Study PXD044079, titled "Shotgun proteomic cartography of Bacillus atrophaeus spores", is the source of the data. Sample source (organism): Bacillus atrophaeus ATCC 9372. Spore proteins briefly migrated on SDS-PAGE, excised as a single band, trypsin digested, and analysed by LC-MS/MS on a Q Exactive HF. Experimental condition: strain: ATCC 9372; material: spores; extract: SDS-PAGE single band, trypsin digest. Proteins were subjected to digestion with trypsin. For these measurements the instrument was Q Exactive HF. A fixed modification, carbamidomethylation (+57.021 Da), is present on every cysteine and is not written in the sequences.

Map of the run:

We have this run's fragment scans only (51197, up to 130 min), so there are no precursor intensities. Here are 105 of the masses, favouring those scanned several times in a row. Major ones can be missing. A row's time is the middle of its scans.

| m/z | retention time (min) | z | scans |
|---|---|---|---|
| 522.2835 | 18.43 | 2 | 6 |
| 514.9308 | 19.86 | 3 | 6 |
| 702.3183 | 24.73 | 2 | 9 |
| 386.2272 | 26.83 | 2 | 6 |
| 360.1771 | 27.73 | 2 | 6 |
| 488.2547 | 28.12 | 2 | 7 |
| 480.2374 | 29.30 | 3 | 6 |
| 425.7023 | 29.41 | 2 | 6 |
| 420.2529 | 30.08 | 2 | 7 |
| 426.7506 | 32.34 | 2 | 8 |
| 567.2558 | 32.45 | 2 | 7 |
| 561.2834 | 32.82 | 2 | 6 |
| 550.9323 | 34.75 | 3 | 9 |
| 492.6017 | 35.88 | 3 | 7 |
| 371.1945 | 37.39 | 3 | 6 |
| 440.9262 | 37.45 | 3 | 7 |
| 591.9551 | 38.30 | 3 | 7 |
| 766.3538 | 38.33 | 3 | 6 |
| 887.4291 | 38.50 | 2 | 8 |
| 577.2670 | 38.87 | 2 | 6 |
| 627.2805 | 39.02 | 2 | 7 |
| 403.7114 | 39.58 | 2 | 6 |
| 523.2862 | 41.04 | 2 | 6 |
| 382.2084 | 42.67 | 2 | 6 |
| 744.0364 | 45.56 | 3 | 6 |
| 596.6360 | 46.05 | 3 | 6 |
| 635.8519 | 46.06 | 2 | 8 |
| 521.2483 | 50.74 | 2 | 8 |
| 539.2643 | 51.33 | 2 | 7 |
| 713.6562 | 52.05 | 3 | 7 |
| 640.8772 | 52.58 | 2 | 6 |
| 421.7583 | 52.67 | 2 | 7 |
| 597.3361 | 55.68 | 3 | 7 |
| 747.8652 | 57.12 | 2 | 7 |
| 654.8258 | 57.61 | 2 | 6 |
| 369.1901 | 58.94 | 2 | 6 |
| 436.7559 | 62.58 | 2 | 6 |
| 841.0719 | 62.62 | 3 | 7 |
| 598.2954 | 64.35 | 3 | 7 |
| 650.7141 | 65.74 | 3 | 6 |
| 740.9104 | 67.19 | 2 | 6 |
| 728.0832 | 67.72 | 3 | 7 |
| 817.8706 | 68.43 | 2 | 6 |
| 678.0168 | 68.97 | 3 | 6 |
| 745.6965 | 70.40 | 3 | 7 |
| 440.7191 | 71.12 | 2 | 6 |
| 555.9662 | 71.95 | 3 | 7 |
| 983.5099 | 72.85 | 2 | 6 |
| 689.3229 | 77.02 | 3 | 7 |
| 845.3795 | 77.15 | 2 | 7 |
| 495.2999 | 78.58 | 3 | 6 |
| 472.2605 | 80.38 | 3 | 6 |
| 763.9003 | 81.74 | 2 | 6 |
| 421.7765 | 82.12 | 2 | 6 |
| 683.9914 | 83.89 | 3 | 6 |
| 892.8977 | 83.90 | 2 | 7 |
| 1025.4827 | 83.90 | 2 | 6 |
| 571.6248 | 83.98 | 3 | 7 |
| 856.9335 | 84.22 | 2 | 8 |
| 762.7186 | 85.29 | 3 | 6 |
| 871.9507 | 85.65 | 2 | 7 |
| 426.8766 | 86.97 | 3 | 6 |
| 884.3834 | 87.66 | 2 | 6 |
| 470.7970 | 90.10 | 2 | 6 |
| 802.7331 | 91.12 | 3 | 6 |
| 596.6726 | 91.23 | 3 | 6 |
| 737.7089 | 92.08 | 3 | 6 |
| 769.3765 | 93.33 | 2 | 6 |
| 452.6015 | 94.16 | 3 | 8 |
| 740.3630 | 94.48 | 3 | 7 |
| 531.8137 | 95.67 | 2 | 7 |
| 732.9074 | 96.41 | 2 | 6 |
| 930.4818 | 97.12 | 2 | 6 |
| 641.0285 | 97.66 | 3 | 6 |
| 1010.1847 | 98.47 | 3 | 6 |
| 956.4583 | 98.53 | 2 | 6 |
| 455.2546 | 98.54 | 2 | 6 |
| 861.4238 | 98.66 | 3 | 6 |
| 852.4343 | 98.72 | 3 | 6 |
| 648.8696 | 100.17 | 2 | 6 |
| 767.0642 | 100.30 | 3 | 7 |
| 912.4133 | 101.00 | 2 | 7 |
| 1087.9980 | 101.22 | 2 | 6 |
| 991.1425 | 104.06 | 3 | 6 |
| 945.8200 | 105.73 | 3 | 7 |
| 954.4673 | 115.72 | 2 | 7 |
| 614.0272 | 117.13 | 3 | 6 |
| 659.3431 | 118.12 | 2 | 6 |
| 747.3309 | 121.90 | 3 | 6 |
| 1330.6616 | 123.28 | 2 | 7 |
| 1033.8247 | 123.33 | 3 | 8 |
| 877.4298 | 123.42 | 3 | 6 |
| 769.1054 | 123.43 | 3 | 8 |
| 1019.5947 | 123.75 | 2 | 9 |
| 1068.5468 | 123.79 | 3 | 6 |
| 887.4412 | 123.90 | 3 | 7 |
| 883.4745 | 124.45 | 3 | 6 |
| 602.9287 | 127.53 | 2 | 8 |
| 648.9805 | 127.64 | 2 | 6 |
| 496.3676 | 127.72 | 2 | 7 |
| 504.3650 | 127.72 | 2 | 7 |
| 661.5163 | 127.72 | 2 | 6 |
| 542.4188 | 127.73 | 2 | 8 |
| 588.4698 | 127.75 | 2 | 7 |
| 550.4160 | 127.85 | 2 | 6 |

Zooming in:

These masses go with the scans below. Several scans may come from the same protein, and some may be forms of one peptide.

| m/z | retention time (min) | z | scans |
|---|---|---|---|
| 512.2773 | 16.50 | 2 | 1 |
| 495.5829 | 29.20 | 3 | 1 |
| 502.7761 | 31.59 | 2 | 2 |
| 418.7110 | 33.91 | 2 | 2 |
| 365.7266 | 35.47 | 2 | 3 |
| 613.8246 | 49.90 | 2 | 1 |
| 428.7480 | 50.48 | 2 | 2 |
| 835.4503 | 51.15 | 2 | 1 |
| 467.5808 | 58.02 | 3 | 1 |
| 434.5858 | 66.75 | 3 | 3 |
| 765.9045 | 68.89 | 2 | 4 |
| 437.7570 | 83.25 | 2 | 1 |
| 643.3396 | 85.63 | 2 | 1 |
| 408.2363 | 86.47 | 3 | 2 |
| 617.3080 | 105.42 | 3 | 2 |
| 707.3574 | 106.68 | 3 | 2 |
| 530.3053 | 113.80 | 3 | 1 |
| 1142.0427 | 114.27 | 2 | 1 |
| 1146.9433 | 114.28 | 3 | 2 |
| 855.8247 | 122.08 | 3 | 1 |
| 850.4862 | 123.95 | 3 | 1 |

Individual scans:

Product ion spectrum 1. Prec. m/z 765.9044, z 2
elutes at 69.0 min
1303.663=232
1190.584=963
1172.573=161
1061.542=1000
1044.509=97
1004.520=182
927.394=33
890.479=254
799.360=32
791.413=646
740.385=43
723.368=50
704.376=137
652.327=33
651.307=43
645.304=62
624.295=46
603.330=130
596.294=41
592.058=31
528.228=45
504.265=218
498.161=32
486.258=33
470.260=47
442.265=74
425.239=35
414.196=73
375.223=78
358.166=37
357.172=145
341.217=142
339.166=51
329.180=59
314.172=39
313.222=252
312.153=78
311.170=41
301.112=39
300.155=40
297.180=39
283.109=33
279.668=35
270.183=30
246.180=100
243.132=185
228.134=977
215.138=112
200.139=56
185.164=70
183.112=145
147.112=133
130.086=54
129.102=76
Interpretation: AGVIEGNVSTVEEVK [confident]
From: Large ribosomal subunit protein uL10 (rplJ, A0ABM5M3K1)
Identified fragments: 129.10 = y1-H2O+, 130.09 = y1-NH3+, 147.11 = y1+, 200.14 = a3+, 215.14 = internal IE-CO, 228.13 = b3+, 243.13 = internal IE, 246.18 = y2+, 300.16 = internal IEG, 301.11 = internal EGN, 313.22 = a4+, 341.22 = b4+, 375.22 = y3+, 414.20 = internal IEGN, 442.27 = a5+, 470.26 = b5+, 486.26 = y4-H2O+, 504.27 = y4+, 603.33 = y5+, 624.30 = b7-NH3+, 704.38 = y6+, 723.37 = b8-NH3+, 740.39 = b8+, 791.41 = y7+, 890.48 = y8+, 1004.52 = y9+, 1044.51 = y10-NH3+, 1061.54 = y10+, 1172.57 = y11-H2O+, 1190.58 = y11+, 1303.66 = y12+

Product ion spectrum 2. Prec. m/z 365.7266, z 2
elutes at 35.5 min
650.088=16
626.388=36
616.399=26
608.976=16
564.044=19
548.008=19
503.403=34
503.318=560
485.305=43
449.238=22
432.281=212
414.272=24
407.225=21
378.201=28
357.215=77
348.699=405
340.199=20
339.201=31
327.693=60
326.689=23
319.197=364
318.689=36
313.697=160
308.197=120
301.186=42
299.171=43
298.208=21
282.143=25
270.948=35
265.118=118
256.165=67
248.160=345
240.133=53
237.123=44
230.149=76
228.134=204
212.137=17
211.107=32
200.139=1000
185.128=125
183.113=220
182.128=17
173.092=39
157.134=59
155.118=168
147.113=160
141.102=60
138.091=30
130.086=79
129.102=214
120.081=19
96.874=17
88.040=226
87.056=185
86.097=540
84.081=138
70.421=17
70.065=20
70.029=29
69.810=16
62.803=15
Interpretation: NLALATK [confident]
From: Large ribosomal subunit protein uL10 (rplJ, A0ABM5M3K1)
Identified fragments: 84.08 = imm K-NH3, 86.10 = imm L/I, 87.06 = a1+, 129.10 = y1-H2O+, 130.09 = y1-NH3+, 147.11 = y1+, 157.13 = internal LA-CO, 173.09 = internal AT, 185.13 = internal LA, 200.14 = a2+, 211.11 = b2-NH3+, 228.13 = b2+, 230.15 = y2-H2O+, 248.16 = y2+, 256.17 = internal ALA, 282.14 = b3-NH3+, 299.17 = b3+, 301.19 = y3-H2O+, 319.20 = y3+, 357.22 = precursor-NH3++, 414.27 = y4-H2O+, 432.28 = y4+, 485.31 = y5-H2O+, 503.32 = y5+, 616.40 = y6+

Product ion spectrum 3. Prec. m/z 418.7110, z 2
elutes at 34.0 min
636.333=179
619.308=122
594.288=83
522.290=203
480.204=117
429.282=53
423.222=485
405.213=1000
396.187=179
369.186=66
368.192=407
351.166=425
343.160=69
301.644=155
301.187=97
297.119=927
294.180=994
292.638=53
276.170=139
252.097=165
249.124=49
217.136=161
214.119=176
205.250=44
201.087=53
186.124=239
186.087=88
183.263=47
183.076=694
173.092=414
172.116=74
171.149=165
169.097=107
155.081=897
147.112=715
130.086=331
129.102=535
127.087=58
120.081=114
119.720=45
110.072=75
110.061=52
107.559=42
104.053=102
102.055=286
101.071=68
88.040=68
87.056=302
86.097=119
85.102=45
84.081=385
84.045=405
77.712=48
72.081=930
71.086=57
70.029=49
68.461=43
Interpretation: EANVEFK [confident]
From: Large ribosomal subunit protein uL10 (rplJ, A0ABM5M3K1)
Identified fragments: 72.08 = imm V, 84.05 = imm E-H2O, 84.08 = imm K-NH3, 87.06 = imm N, 102.06 = a1+, 120.08 = imm F, 129.10 = y1-H2O+, 130.09 = y1-NH3+, 147.11 = y1+, 173.09 = a2+, 183.08 = b2-H2O+, 186.09 = internal AN, 186.12 = internal NV-CO, 201.09 = b2+, 214.12 = internal NV, 276.17 = y2-H2O+, 294.18 = y2+, 297.12 = b3-H2O+, 343.16 = internal NVE, 396.19 = b4-H2O+, 405.21 = y3-H2O+, 423.22 = y3+, 522.29 = y4+, 619.31 = y5-NH3+, 636.33 = y5+

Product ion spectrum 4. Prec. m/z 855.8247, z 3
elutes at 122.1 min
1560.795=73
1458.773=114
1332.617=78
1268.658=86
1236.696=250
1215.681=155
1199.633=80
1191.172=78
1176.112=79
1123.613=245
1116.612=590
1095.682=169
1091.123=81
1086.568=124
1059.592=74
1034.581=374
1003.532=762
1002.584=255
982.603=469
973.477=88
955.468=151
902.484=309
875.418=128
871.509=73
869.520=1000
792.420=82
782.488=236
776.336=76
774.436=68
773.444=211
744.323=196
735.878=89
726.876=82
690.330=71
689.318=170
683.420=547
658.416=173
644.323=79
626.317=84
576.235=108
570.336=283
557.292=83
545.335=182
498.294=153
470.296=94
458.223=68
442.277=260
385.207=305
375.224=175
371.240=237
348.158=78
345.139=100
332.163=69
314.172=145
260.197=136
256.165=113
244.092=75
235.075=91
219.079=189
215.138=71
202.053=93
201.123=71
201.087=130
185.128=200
Interpretation: ALAELPSRDGLLSM[Oxidation]LLSVLQAPVR [probable]
From: Large ribosomal subunit protein uL10 (rplJ, A0ABM5M3K1)
Identified fragments: 185.13 = b2+, 201.09 = internal AE, 201.12 = internal LS, 235.08 = internal SM[Oxidation], 256.17 = b3+, 314.17 = internal LAE, 348.16 = internal LSM[Oxidation], 371.24 = y3+, 385.21 = b4+, 442.28 = y4+, 470.30 = a5+, 498.29 = b5+, 570.34 = y5+, 683.42 = y6+, 726.88 = b14-H2O++, 735.88 = b14++, 782.49 = y7+, 792.42 = b15++, 869.52 = y8+, 982.60 = y9+, 1002.58 = y19-CH4SO++, 1034.58 = y19++, 1091.12 = y20++, 1095.68 = y10+, 1123.61 = b11+, 1191.17 = y22++, 1236.70 = b12+

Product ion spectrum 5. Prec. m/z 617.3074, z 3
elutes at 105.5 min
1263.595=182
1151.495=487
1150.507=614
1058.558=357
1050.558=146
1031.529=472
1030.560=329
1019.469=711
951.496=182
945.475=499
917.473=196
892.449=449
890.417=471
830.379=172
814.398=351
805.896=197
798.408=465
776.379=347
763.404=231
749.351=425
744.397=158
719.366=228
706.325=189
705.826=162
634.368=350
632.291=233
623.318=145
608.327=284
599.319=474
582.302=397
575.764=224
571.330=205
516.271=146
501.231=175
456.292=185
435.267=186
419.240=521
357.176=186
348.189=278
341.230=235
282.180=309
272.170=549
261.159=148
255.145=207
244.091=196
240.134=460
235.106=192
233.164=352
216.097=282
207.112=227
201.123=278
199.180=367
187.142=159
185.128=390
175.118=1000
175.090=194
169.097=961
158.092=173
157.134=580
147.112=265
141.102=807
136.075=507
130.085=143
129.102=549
Interpretation: APALSFLMENGHYFPR [confident]
From: Alkaline phosphatase family protein (BATR1942_04415, A0ABM5LVE3)
Identified fragments: 136.08 = imm Y, 141.10 = a2+, 157.13 = internal AL-CO, 158.09 = y1-NH3+, 169.10 = b2+, 175.12 = y1+, 185.13 = internal AL, 201.12 = internal LS, 207.11 = internal SF-CO, 233.16 = internal FL-CO, 235.11 = internal SF, 240.13 = b3+, 255.15 = y2-NH3+, 261.16 = internal FL, 272.17 = y2+, 282.18 = internal PAL, 348.19 = internal LSF, 419.24 = y3+, 501.23 = y8-H2O++, 575.76 = y9++, 582.30 = y4+, 632.29 = y10++, 705.83 = y11++, 706.33 = y11++ isotope, 719.37 = y5+, 749.35 = y12++, 776.38 = y6+, 805.90 = y13++, 890.42 = y7+, 1019.47 = y8+, 1150.51 = y9+, 1263.60 = y10+
Probably co-isolated: NELITNLVNTLSTCKK, charge 3, m/z 616.67; its peaks: 147.11 = y1+, 244.09 = b2+, 357.18 = b3+, 623.32 = y5+, 951.50 = y8+, 1050.56 = y9+

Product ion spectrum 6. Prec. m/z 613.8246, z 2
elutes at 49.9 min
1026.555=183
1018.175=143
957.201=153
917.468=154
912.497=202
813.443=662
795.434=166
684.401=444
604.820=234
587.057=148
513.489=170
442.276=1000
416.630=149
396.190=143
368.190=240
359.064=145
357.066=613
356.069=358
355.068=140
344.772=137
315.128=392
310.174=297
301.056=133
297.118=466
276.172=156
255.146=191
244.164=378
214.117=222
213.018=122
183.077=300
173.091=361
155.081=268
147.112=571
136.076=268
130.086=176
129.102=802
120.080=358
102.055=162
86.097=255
Against scan 3, this peptide measures about 390.23 Da heavier. The peaks in common include scan 3's y1+. Shifted by that mass: scan 3's y2+ to 684.40 (y5+ here), y3+ to 813.44 (y6+ here), y5+ to 1026.56 (y8+ here).
Interpretation: EANVEFKVYK [confident]
From: Large ribosomal subunit protein uL10 (rplJ, A0ABM5M3K1)
Identified fragments: 102.06 = a1+, 120.08 = imm F, 129.10 = y1-H2O+, 130.09 = y1-NH3+, 136.08 = imm Y, 147.11 = y1+, 173.09 = a2+, 183.08 = b2-H2O+, 214.12 = internal NV, 297.12 = b3-H2O+, 310.17 = y2+, 315.13 = b3+, 396.19 = b4-H2O+, 604.82 = precursor-H2O++, 684.40 = y5+, 795.43 = y6-H2O+, 813.44 = y6+, 917.47 = b8+, 1026.56 = y8+

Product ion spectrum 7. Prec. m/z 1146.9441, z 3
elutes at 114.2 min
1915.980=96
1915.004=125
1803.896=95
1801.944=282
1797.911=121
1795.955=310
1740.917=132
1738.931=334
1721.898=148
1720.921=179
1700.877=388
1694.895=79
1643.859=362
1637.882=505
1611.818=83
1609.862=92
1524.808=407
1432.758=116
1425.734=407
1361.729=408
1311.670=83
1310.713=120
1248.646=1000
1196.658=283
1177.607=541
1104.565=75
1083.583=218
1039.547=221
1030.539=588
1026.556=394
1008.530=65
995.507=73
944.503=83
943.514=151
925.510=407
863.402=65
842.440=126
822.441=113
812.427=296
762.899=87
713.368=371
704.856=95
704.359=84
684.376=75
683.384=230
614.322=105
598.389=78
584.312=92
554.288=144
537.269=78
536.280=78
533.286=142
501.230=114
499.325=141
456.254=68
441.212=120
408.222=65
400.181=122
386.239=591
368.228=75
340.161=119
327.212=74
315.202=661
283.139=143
Interpretation: RAVEQVELTGLNDVLTGPNAIAFSTEDVIAPAK [confident]
From: Large ribosomal subunit protein uL10 (rplJ, A0ABM5M3K1)
Identified fragments: 283.14 = internal PNA, 315.20 = y3+, 327.21 = b3+, 340.16 = internal GPNA, 368.23 = y4-H2O+, 386.24 = y4+, 400.18 = internal GLND, 456.25 = b4+, 499.33 = y5+, 533.29 = b10-H2O++, 584.31 = b5+, 598.39 = y6+, 683.38 = b6+, 704.36 = b13-H2O++, 704.86 = b13-NH3++, 713.37 = b13++, 762.90 = b14++, 812.43 = b7+, 822.44 = y16++, 842.44 = y17-NH3++, 925.51 = b8+, 943.51 = y9+, 995.51 = b19-NH3++, 1008.53 = b9-H2O+, 1026.56 = b9+, 1030.54 = y10+, 1039.55 = b20++, 1083.58 = b10+, 1177.61 = y11+, 1196.66 = b11+, 1248.65 = y12+, 1310.71 = b12+, 1361.73 = y13+, 1425.73 = b13+, 1432.76 = y14+, 1524.81 = b14+, 1637.88 = b15+, 1643.86 = y16+, 1700.88 = y17+, 1720.92 = b16-H2O+, 1721.90 = b16-NH3+, 1738.93 = b16+, 1795.96 = b17+, 1801.94 = y18+, 1915.00 = y19+

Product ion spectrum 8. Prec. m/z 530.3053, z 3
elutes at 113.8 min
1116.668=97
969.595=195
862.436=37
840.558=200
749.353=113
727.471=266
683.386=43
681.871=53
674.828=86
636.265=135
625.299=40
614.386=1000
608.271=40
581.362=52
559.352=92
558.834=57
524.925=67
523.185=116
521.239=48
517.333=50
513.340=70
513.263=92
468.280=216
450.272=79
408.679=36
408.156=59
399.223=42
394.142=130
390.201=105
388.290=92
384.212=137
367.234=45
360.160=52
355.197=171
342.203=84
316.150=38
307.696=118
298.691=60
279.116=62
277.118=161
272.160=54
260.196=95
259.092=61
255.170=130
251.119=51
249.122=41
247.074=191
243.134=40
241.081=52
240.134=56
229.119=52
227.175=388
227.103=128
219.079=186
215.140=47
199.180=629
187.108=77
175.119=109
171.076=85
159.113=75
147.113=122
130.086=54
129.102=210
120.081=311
Interpretation: LLDMFELLPEKLK [confident]
From: Alkaline phosphatase family protein (BATR1942_04415, A0ABM5LVE3)
Identified fragments: 120.08 = imm F, 129.10 = y1-H2O+, 130.09 = y1-NH3+, 147.11 = y1+, 199.18 = a2+, 215.14 = internal EL-CO, 219.08 = internal DM-CO, 227.10 = internal PE, 227.18 = b2+, 229.12 = internal LD, 243.13 = internal EL, 247.07 = internal DM, 249.12 = internal FE-CO, 251.12 = internal MF-CO, 260.20 = y2+, 277.12 = internal FE, 279.12 = internal MF, 298.69 = y5-H2O++, 307.70 = y5++, 342.20 = b3+, 355.20 = internal PEK, 360.16 = internal LDM, 388.29 = y3+, 390.20 = internal FEL, 394.14 = internal DMF, 408.16 = internal MFE, 468.28 = internal LPEK, 517.33 = y4+, 521.24 = internal MFEL, 523.19 = internal DMFE, 558.83 = y9++, 614.39 = y5+, 681.87 = y11++, 727.47 = y6+, 749.35 = b6+, 840.56 = y7+, 862.44 = b7+, 969.60 = y8+, 1116.67 = y9+

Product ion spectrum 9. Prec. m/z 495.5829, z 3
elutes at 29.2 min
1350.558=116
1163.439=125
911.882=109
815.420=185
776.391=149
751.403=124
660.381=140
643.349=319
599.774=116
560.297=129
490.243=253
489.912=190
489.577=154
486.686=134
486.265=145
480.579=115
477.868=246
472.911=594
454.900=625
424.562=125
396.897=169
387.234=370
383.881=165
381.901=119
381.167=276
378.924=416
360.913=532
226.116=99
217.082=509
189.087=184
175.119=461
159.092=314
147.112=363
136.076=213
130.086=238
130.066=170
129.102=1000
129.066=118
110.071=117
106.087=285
Interpretation: no confident match

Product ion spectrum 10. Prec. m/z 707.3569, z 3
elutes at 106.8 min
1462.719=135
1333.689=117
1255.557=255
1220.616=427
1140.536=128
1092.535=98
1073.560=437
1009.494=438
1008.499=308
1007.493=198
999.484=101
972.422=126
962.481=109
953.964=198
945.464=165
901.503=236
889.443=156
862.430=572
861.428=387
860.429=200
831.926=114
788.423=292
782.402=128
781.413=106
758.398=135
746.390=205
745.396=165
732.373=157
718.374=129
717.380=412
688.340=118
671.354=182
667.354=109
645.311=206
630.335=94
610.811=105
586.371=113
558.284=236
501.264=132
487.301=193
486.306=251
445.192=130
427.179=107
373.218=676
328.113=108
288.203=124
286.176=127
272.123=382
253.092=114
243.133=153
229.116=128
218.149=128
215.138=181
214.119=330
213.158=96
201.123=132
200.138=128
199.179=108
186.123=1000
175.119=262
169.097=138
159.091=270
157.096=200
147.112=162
Interpretation: NVEDTVELFGDIAGAKNEAK [confident]
From: ABC transporter ferrioxamine binding lipoprotein (BATR1942_17840, A0ABM5M2Q3)
Identified fragments: 147.11 = y1+, 186.12 = a2+, 200.14 = y2-H2O+, 201.12 = y2-NH3+, 214.12 = b2+, 218.15 = y2+, 445.19 = internal VEDT, 610.81 = y12++, 667.35 = y13++, 717.38 = y7+, 781.41 = y15++, 788.42 = y8+, 831.93 = y16++, 889.44 = y17++, 901.50 = y9+, 945.46 = y18-NH3++, 953.96 = y18++, 999.48 = y10-NH3+, 1073.56 = y11+, 1220.62 = y12+, 1333.69 = y13+, 1462.72 = y14+

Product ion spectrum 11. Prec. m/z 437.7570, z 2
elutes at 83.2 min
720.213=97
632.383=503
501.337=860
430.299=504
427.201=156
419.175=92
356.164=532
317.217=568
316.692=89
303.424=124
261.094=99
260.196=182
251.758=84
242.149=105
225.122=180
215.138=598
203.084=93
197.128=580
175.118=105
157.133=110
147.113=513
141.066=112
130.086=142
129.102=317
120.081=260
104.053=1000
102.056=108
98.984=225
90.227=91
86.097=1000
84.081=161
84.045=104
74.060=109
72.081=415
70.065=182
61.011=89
Interpretation: ELMALGLK [confident]
From: Alkaline phosphatase family protein (BATR1942_04415, A0ABM5LVE3)
Identified fragments: 84.05 = imm E-H2O, 84.08 = imm K-NH3, 86.10 = imm L/I, 102.06 = a1+, 104.05 = imm M, 129.10 = y1-H2O+, 130.09 = y1-NH3+, 147.11 = y1+, 203.08 = internal MA, 215.14 = a2+, 225.12 = b2-H2O+, 242.15 = internal ALG, 260.20 = y2+, 316.69 = y6++, 317.22 = y3+, 356.16 = b3-H2O+, 427.20 = b4-H2O+, 430.30 = y4+, 501.34 = y5+, 632.38 = y6+

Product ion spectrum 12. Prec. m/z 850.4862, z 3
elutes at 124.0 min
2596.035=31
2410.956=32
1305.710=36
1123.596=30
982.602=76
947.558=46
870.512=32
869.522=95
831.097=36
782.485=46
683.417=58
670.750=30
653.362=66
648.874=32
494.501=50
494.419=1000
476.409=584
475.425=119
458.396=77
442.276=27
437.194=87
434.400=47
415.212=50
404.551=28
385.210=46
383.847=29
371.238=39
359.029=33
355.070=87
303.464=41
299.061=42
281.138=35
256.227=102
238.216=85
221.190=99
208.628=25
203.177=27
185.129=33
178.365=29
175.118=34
Relative to scan 4, this peptide measures about 16.02 Da lighter. The peaks in common include that scan's b4+, b11+, y3+, y4+, y6+, y7+, y8+ and y9+.
Interpretation: ALAELPSRDGLLSMLLSVLQAPVR [probable]
From: Large ribosomal subunit protein uL10 (rplJ, A0ABM5M3K1)
Identified fragments: 175.12 = y1+, 185.13 = b2+, 371.24 = y3+, 385.21 = b4+, 442.28 = y4+, 648.87 = y12-NH3++, 653.36 = b13-H2O++, 683.42 = y6+, 782.49 = y7+, 869.52 = y8+, 982.60 = y9+, 1123.60 = b11+, 1305.71 = b13-H2O+

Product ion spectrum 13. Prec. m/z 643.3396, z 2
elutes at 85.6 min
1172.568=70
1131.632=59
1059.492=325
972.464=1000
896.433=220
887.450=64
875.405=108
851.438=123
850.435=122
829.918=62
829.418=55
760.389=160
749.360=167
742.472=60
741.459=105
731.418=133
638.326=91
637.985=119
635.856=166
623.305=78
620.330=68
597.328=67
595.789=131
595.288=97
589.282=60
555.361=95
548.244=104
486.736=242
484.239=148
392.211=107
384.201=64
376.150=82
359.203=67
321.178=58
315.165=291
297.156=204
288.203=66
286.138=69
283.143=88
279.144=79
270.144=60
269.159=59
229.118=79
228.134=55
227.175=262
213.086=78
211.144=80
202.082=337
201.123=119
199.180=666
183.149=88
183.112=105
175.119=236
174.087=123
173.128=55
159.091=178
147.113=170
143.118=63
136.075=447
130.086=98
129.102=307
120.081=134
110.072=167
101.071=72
Interpretation: IIYFEEVASSK [confident]
From: Zn(II)-binding lipoprotein (BATR1942_20055, A0ABM5M450)
Identified fragments: 120.08 = imm F, 129.10 = y1-H2O+, 130.09 = y1-NH3+, 136.08 = imm Y, 147.11 = y1+, 199.18 = a2+, 227.18 = b2+, 321.18 = y3+, 392.21 = y4+, 620.33 = y6+, 749.36 = y7+, 896.43 = y8+, 1059.49 = y9+, 1172.57 = y10+
Probably co-isolated: NSLPDYLSSYK, charge 2, m/z 643.82; its peaks: 202.08 = b2+, 315.17 = b3+, 484.24 = y4+, 760.39 = y6+, 972.46 = y8+

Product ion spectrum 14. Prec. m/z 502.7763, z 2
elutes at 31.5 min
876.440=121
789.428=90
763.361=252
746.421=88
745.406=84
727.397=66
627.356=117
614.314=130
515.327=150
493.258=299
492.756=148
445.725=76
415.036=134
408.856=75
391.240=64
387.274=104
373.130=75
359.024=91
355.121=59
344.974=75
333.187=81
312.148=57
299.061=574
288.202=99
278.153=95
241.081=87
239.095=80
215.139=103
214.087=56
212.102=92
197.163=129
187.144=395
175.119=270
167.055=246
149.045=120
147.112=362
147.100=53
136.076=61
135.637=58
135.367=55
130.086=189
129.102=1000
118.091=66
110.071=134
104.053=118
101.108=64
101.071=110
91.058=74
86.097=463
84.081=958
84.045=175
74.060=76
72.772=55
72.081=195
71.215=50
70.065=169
Interpretation: KIEQDIMK [confident]
From: ABC transporter ferrioxamine binding lipoprotein (BATR1942_17840, A0ABM5M2Q3)
Identified fragments: 84.05 = imm E-H2O, 84.08 = imm K-NH3, 86.10 = imm L/I, 101.07 = imm Q, 101.11 = a1+, 104.05 = imm M, 129.10 = y1-H2O+, 130.09 = y1-NH3+, 147.11 = y1+, 278.15 = y2+, 391.24 = y3+, 614.31 = b5+, 727.40 = b6+, 763.36 = y6+, 876.44 = y7+

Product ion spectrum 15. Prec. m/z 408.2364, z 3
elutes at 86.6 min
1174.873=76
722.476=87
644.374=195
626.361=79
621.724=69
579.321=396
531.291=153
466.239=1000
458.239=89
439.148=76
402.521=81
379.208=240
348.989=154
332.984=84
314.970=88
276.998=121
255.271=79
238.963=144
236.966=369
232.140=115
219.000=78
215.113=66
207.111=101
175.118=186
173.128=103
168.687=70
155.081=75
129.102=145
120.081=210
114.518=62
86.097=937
Interpretation: TKGPFLLSFGR [confident]
From: Alkaline phosphatase family protein (BATR1942_04415, A0ABM5LVE3)
Identified fragments: 86.10 = imm L/I, 120.08 = imm F, 155.08 = internal GP, 175.12 = y1+, 215.11 = y2-NH3+, 232.14 = y2+, 379.21 = y3+, 466.24 = y4+, 531.29 = b5+, 579.32 = y5+, 626.36 = b6-H2O+, 644.37 = b6+

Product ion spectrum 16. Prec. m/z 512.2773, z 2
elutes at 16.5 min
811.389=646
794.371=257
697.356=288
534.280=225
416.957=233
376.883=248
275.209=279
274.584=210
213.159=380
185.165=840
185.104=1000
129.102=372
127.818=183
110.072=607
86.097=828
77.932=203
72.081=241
Interpretation: LVNYGSDKK [confident]
From: Alkaline phosphatase family protein (BATR1942_04415, A0ABM5LVE3)
Identified fragments: 72.08 = imm V, 86.10 = imm L/I, 129.10 = y1-H2O+, 185.17 = a2+, 213.16 = b2+, 275.21 = y2+, 534.28 = y5+, 697.36 = y6+, 794.37 = y7-NH3+, 811.39 = y7+

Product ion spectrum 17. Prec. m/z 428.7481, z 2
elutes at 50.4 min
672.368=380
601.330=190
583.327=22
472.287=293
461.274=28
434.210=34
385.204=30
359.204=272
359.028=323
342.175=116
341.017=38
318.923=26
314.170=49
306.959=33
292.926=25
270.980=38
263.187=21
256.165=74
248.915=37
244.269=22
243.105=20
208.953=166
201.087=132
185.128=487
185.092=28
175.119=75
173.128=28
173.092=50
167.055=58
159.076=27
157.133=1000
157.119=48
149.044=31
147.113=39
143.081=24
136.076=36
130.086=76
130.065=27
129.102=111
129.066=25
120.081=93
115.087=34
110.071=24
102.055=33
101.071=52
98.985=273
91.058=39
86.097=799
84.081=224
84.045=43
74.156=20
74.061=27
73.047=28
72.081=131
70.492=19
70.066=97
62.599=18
Relative to scan 12, this peptide measures about 1692.96 Da lighter. Shared peaks include that scan's b2+, b4+ and y1+.
Interpretation: ALAELPSR [confident]
From: Large ribosomal subunit protein uL10 (rplJ, A0ABM5M3K1)
Identified fragments: 70.07 = imm P, 84.05 = imm E-H2O, 86.10 = imm L/I, 102.06 = imm E, 157.13 = a2+, 173.09 = internal AE-CO, 175.12 = y1+, 185.09 = internal PS, 185.13 = b2+, 201.09 = internal AE, 256.17 = b3+, 314.17 = internal LAE, 342.18 = y3-NH3+, 359.20 = y3+, 385.20 = b4+, 472.29 = y4+, 601.33 = y5+, 672.37 = y6+

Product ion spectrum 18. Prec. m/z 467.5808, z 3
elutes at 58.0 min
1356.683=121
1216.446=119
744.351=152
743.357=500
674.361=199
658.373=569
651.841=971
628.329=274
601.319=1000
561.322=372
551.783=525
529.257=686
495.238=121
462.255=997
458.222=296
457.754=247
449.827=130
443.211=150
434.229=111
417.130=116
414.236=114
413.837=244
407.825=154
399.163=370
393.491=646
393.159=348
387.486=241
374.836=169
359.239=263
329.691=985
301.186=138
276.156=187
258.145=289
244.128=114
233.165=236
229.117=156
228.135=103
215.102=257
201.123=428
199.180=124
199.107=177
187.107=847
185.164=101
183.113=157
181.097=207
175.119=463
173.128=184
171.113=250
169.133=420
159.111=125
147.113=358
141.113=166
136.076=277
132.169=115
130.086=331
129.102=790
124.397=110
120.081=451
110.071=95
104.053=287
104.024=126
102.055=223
Interpretation: DVKDIGDPVSVEK [confident]
From: ABC transporter ferrioxamine binding lipoprotein (BATR1942_17840, A0ABM5M2Q3)
Identified fragments: 102.06 = imm E, 129.10 = y1-H2O+, 130.09 = y1-NH3+, 147.11 = y1+, 187.11 = a2+, 215.10 = b2+, 258.15 = y2-H2O+, 276.16 = y2+, 329.69 = y6++, 414.24 = internal KDIG, 458.22 = b4+, 462.26 = y4+, 561.32 = y5+, 628.33 = b6+, 658.37 = y6+, 743.36 = b7+

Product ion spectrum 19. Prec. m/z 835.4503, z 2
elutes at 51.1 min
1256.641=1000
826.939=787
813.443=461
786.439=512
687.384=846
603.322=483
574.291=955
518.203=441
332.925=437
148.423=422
Interpretation: TPSKNDQLVLGVNER [probable]
From: Alkaline phosphatase family protein (BATR1942_04415, A0ABM5LVE3)
Identified fragments: 574.29 = y5+, 687.38 = y6+, 786.44 = y7+, 826.94 = precursor-NH3++, 1256.64 = y11+

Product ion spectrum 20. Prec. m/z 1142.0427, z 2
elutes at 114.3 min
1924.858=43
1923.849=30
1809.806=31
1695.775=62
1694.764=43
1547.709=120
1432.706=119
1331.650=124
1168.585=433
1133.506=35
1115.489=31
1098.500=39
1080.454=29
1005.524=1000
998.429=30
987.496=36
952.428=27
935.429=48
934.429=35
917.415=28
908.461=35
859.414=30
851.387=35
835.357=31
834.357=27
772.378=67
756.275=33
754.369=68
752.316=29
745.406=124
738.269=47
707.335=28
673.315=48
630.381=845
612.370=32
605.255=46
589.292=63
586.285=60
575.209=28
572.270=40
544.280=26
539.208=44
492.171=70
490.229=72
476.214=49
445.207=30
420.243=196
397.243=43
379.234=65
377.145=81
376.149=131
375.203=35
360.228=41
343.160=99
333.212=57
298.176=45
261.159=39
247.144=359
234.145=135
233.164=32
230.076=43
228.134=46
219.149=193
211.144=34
Interpretation: VFINDFDTYYPYDPISVSK [confident]
From: ABC transporter ferrioxamine binding lipoprotein (BATR1942_17840, A0ABM5M2Q3)
Identified fragments: 211.14 = internal PI, 219.15 = a2+, 228.13 = internal IN, 230.08 = internal ND, 233.16 = internal FI-CO, 234.15 = y2+, 247.14 = b2+, 261.16 = internal FI, 298.18 = internal PIS, 333.21 = y3+, 343.16 = internal IND, 360.23 = b3+, 375.20 = internal FIN, 376.15 = internal PYD, 377.15 = internal NDF, 397.24 = internal PISV, 420.24 = y4+, 490.23 = internal FIND, 492.17 = internal NDFD, 539.21 = internal YPYD, 572.27 = b5-NH3+, 586.29 = internal PYDPI, 589.29 = b5+, 612.37 = y6-H2O+, 630.38 = y6+, 673.32 = internal PYDPIS, 745.41 = y7+, 834.36 = b7-NH3+, 851.39 = b7+, 908.46 = y8+, 934.43 = b8-H2O+, 935.43 = b8-NH3+, 952.43 = b8+, 987.50 = y9-H2O+, 1005.52 = y9+, 1115.49 = b9+, 1168.59 = y10+, 1331.65 = y11+, 1432.71 = y12+, 1547.71 = y13+, 1694.76 = y14+, 1695.78 = y14+ isotope, 1809.81 = y15+, 1923.85 = y16+, 1924.86 = y16+ isotope

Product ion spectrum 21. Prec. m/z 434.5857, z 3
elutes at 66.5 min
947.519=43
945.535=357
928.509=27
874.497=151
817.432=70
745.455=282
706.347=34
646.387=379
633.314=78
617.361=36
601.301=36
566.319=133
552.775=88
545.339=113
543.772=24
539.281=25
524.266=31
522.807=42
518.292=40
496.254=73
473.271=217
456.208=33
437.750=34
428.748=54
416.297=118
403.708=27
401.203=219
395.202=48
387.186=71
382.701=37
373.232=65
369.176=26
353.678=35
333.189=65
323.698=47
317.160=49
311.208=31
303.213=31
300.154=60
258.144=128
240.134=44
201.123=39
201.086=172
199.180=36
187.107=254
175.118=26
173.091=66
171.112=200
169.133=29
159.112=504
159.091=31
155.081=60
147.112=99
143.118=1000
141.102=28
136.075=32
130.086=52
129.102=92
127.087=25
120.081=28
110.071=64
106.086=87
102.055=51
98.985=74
Interpretation: GLSVAEVTELRK [confident]
From: Large ribosomal subunit protein uL10 (rplJ, A0ABM5M3K1)
Identified fragments: 102.06 = imm E, 129.10 = y1-H2O+, 130.09 = y1-NH3+, 143.12 = a2+, 147.11 = y1+, 159.11 = internal SV-CO, 171.11 = b2+, 173.09 = internal AE-CO, 187.11 = internal SV, 201.09 = internal AE, 201.12 = internal LS, 240.13 = b3-H2O+, 258.14 = b3+, 300.15 = internal VAE, 303.21 = y2+, 323.70 = y5++, 373.23 = y6++, 387.19 = internal SVAE, 401.20 = internal AEVT, 416.30 = y3+, 428.75 = y7-H2O++, 437.75 = y7++, 473.27 = y8++, 522.81 = y9++, 539.28 = b6-H2O+, 545.34 = y4+, 566.32 = y10++, 646.39 = y5+, 745.46 = y6+, 874.50 = y7+, 928.51 = y8-NH3+, 945.54 = y8+

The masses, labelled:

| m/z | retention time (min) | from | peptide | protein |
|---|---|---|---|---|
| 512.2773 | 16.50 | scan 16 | LVNYGSDKK | Alkaline phosphatase family protein (A0ABM5LVE3) |
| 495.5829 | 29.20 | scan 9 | no label | - |
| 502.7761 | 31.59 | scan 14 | KIEQDIMK | ABC transporter ferrioxamine binding lipoprotein (A0ABM5M2Q3) |
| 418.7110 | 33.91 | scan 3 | EANVEFK | rplJ |
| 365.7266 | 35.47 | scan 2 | NLALATK | rplJ |
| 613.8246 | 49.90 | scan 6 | EANVEFKVYK | rplJ |
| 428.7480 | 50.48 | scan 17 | ALAELPSR | rplJ |
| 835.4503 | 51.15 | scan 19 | TPSKNDQLVLGVNER | Alkaline phosphatase family protein (A0ABM5LVE3) |
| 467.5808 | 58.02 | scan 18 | DVKDIGDPVSVEK | ABC transporter ferrioxamine binding lipoprotein (A0ABM5M2Q3) |
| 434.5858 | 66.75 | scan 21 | GLSVAEVTELRK | rplJ |
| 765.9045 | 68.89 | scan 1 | AGVIEGNVSTVEEVK | rplJ |
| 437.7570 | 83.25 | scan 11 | ELMALGLK | Alkaline phosphatase family protein (A0ABM5LVE3) |
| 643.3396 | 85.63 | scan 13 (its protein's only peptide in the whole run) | IIYFEEVASSK | Zn(II)-binding lipoprotein (A0ABM5M450) (rests on one peptide) |
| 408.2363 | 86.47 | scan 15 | TKGPFLLSFGR | Alkaline phosphatase family protein (A0ABM5LVE3) |
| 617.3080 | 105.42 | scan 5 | APALSFLMENGHYFPR | Alkaline phosphatase family protein (A0ABM5LVE3) |
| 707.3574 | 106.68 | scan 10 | NVEDTVELFGDIAGAKNEAK | ABC transporter ferrioxamine binding lipoprotein (A0ABM5M2Q3) |
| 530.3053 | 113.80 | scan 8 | LLDMFELLPEKLK | Alkaline phosphatase family protein (A0ABM5LVE3) |
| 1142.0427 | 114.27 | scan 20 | VFINDFDTYYPYDPISVSK | ABC transporter ferrioxamine binding lipoprotein (A0ABM5M2Q3) |
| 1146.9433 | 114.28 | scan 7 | RAVEQVELTGLNDVLTGPNAIAFSTEDVIAPAK | rplJ |
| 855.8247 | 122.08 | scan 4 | ALAELPSRDGLLSM[Oxidation]LLSVLQAPVR | rplJ |
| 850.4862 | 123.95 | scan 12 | ALAELPSRDGLLSMLLSVLQAPVR | rplJ |

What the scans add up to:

- Scans 1, 2, 3, 4, 6, 7, 12, 17 and 21: 8 peptides of Large ribosomal subunit protein uL10 (rplJ, A0ABM5M3K1). These scans cover residues 32-43, 47-56, 62-94 and 110-155 of its 166 residues.
- Scans 5, 8, 11, 15, 16 and 19: 6 peptides of Alkaline phosphatase family protein (BATR1942_04415, A0ABM5LVE3). These scans cover residues 66-81, 121-137, 191-214 and 340-354 of its 523 residues.
- Scans 10, 14, 18 and 20: 4 peptides of ABC transporter ferrioxamine binding lipoprotein (BATR1942_17840, A0ABM5M2Q3). These scans cover residues 96-108, 144-163, 226-233 and 287-305 of its 323 residues.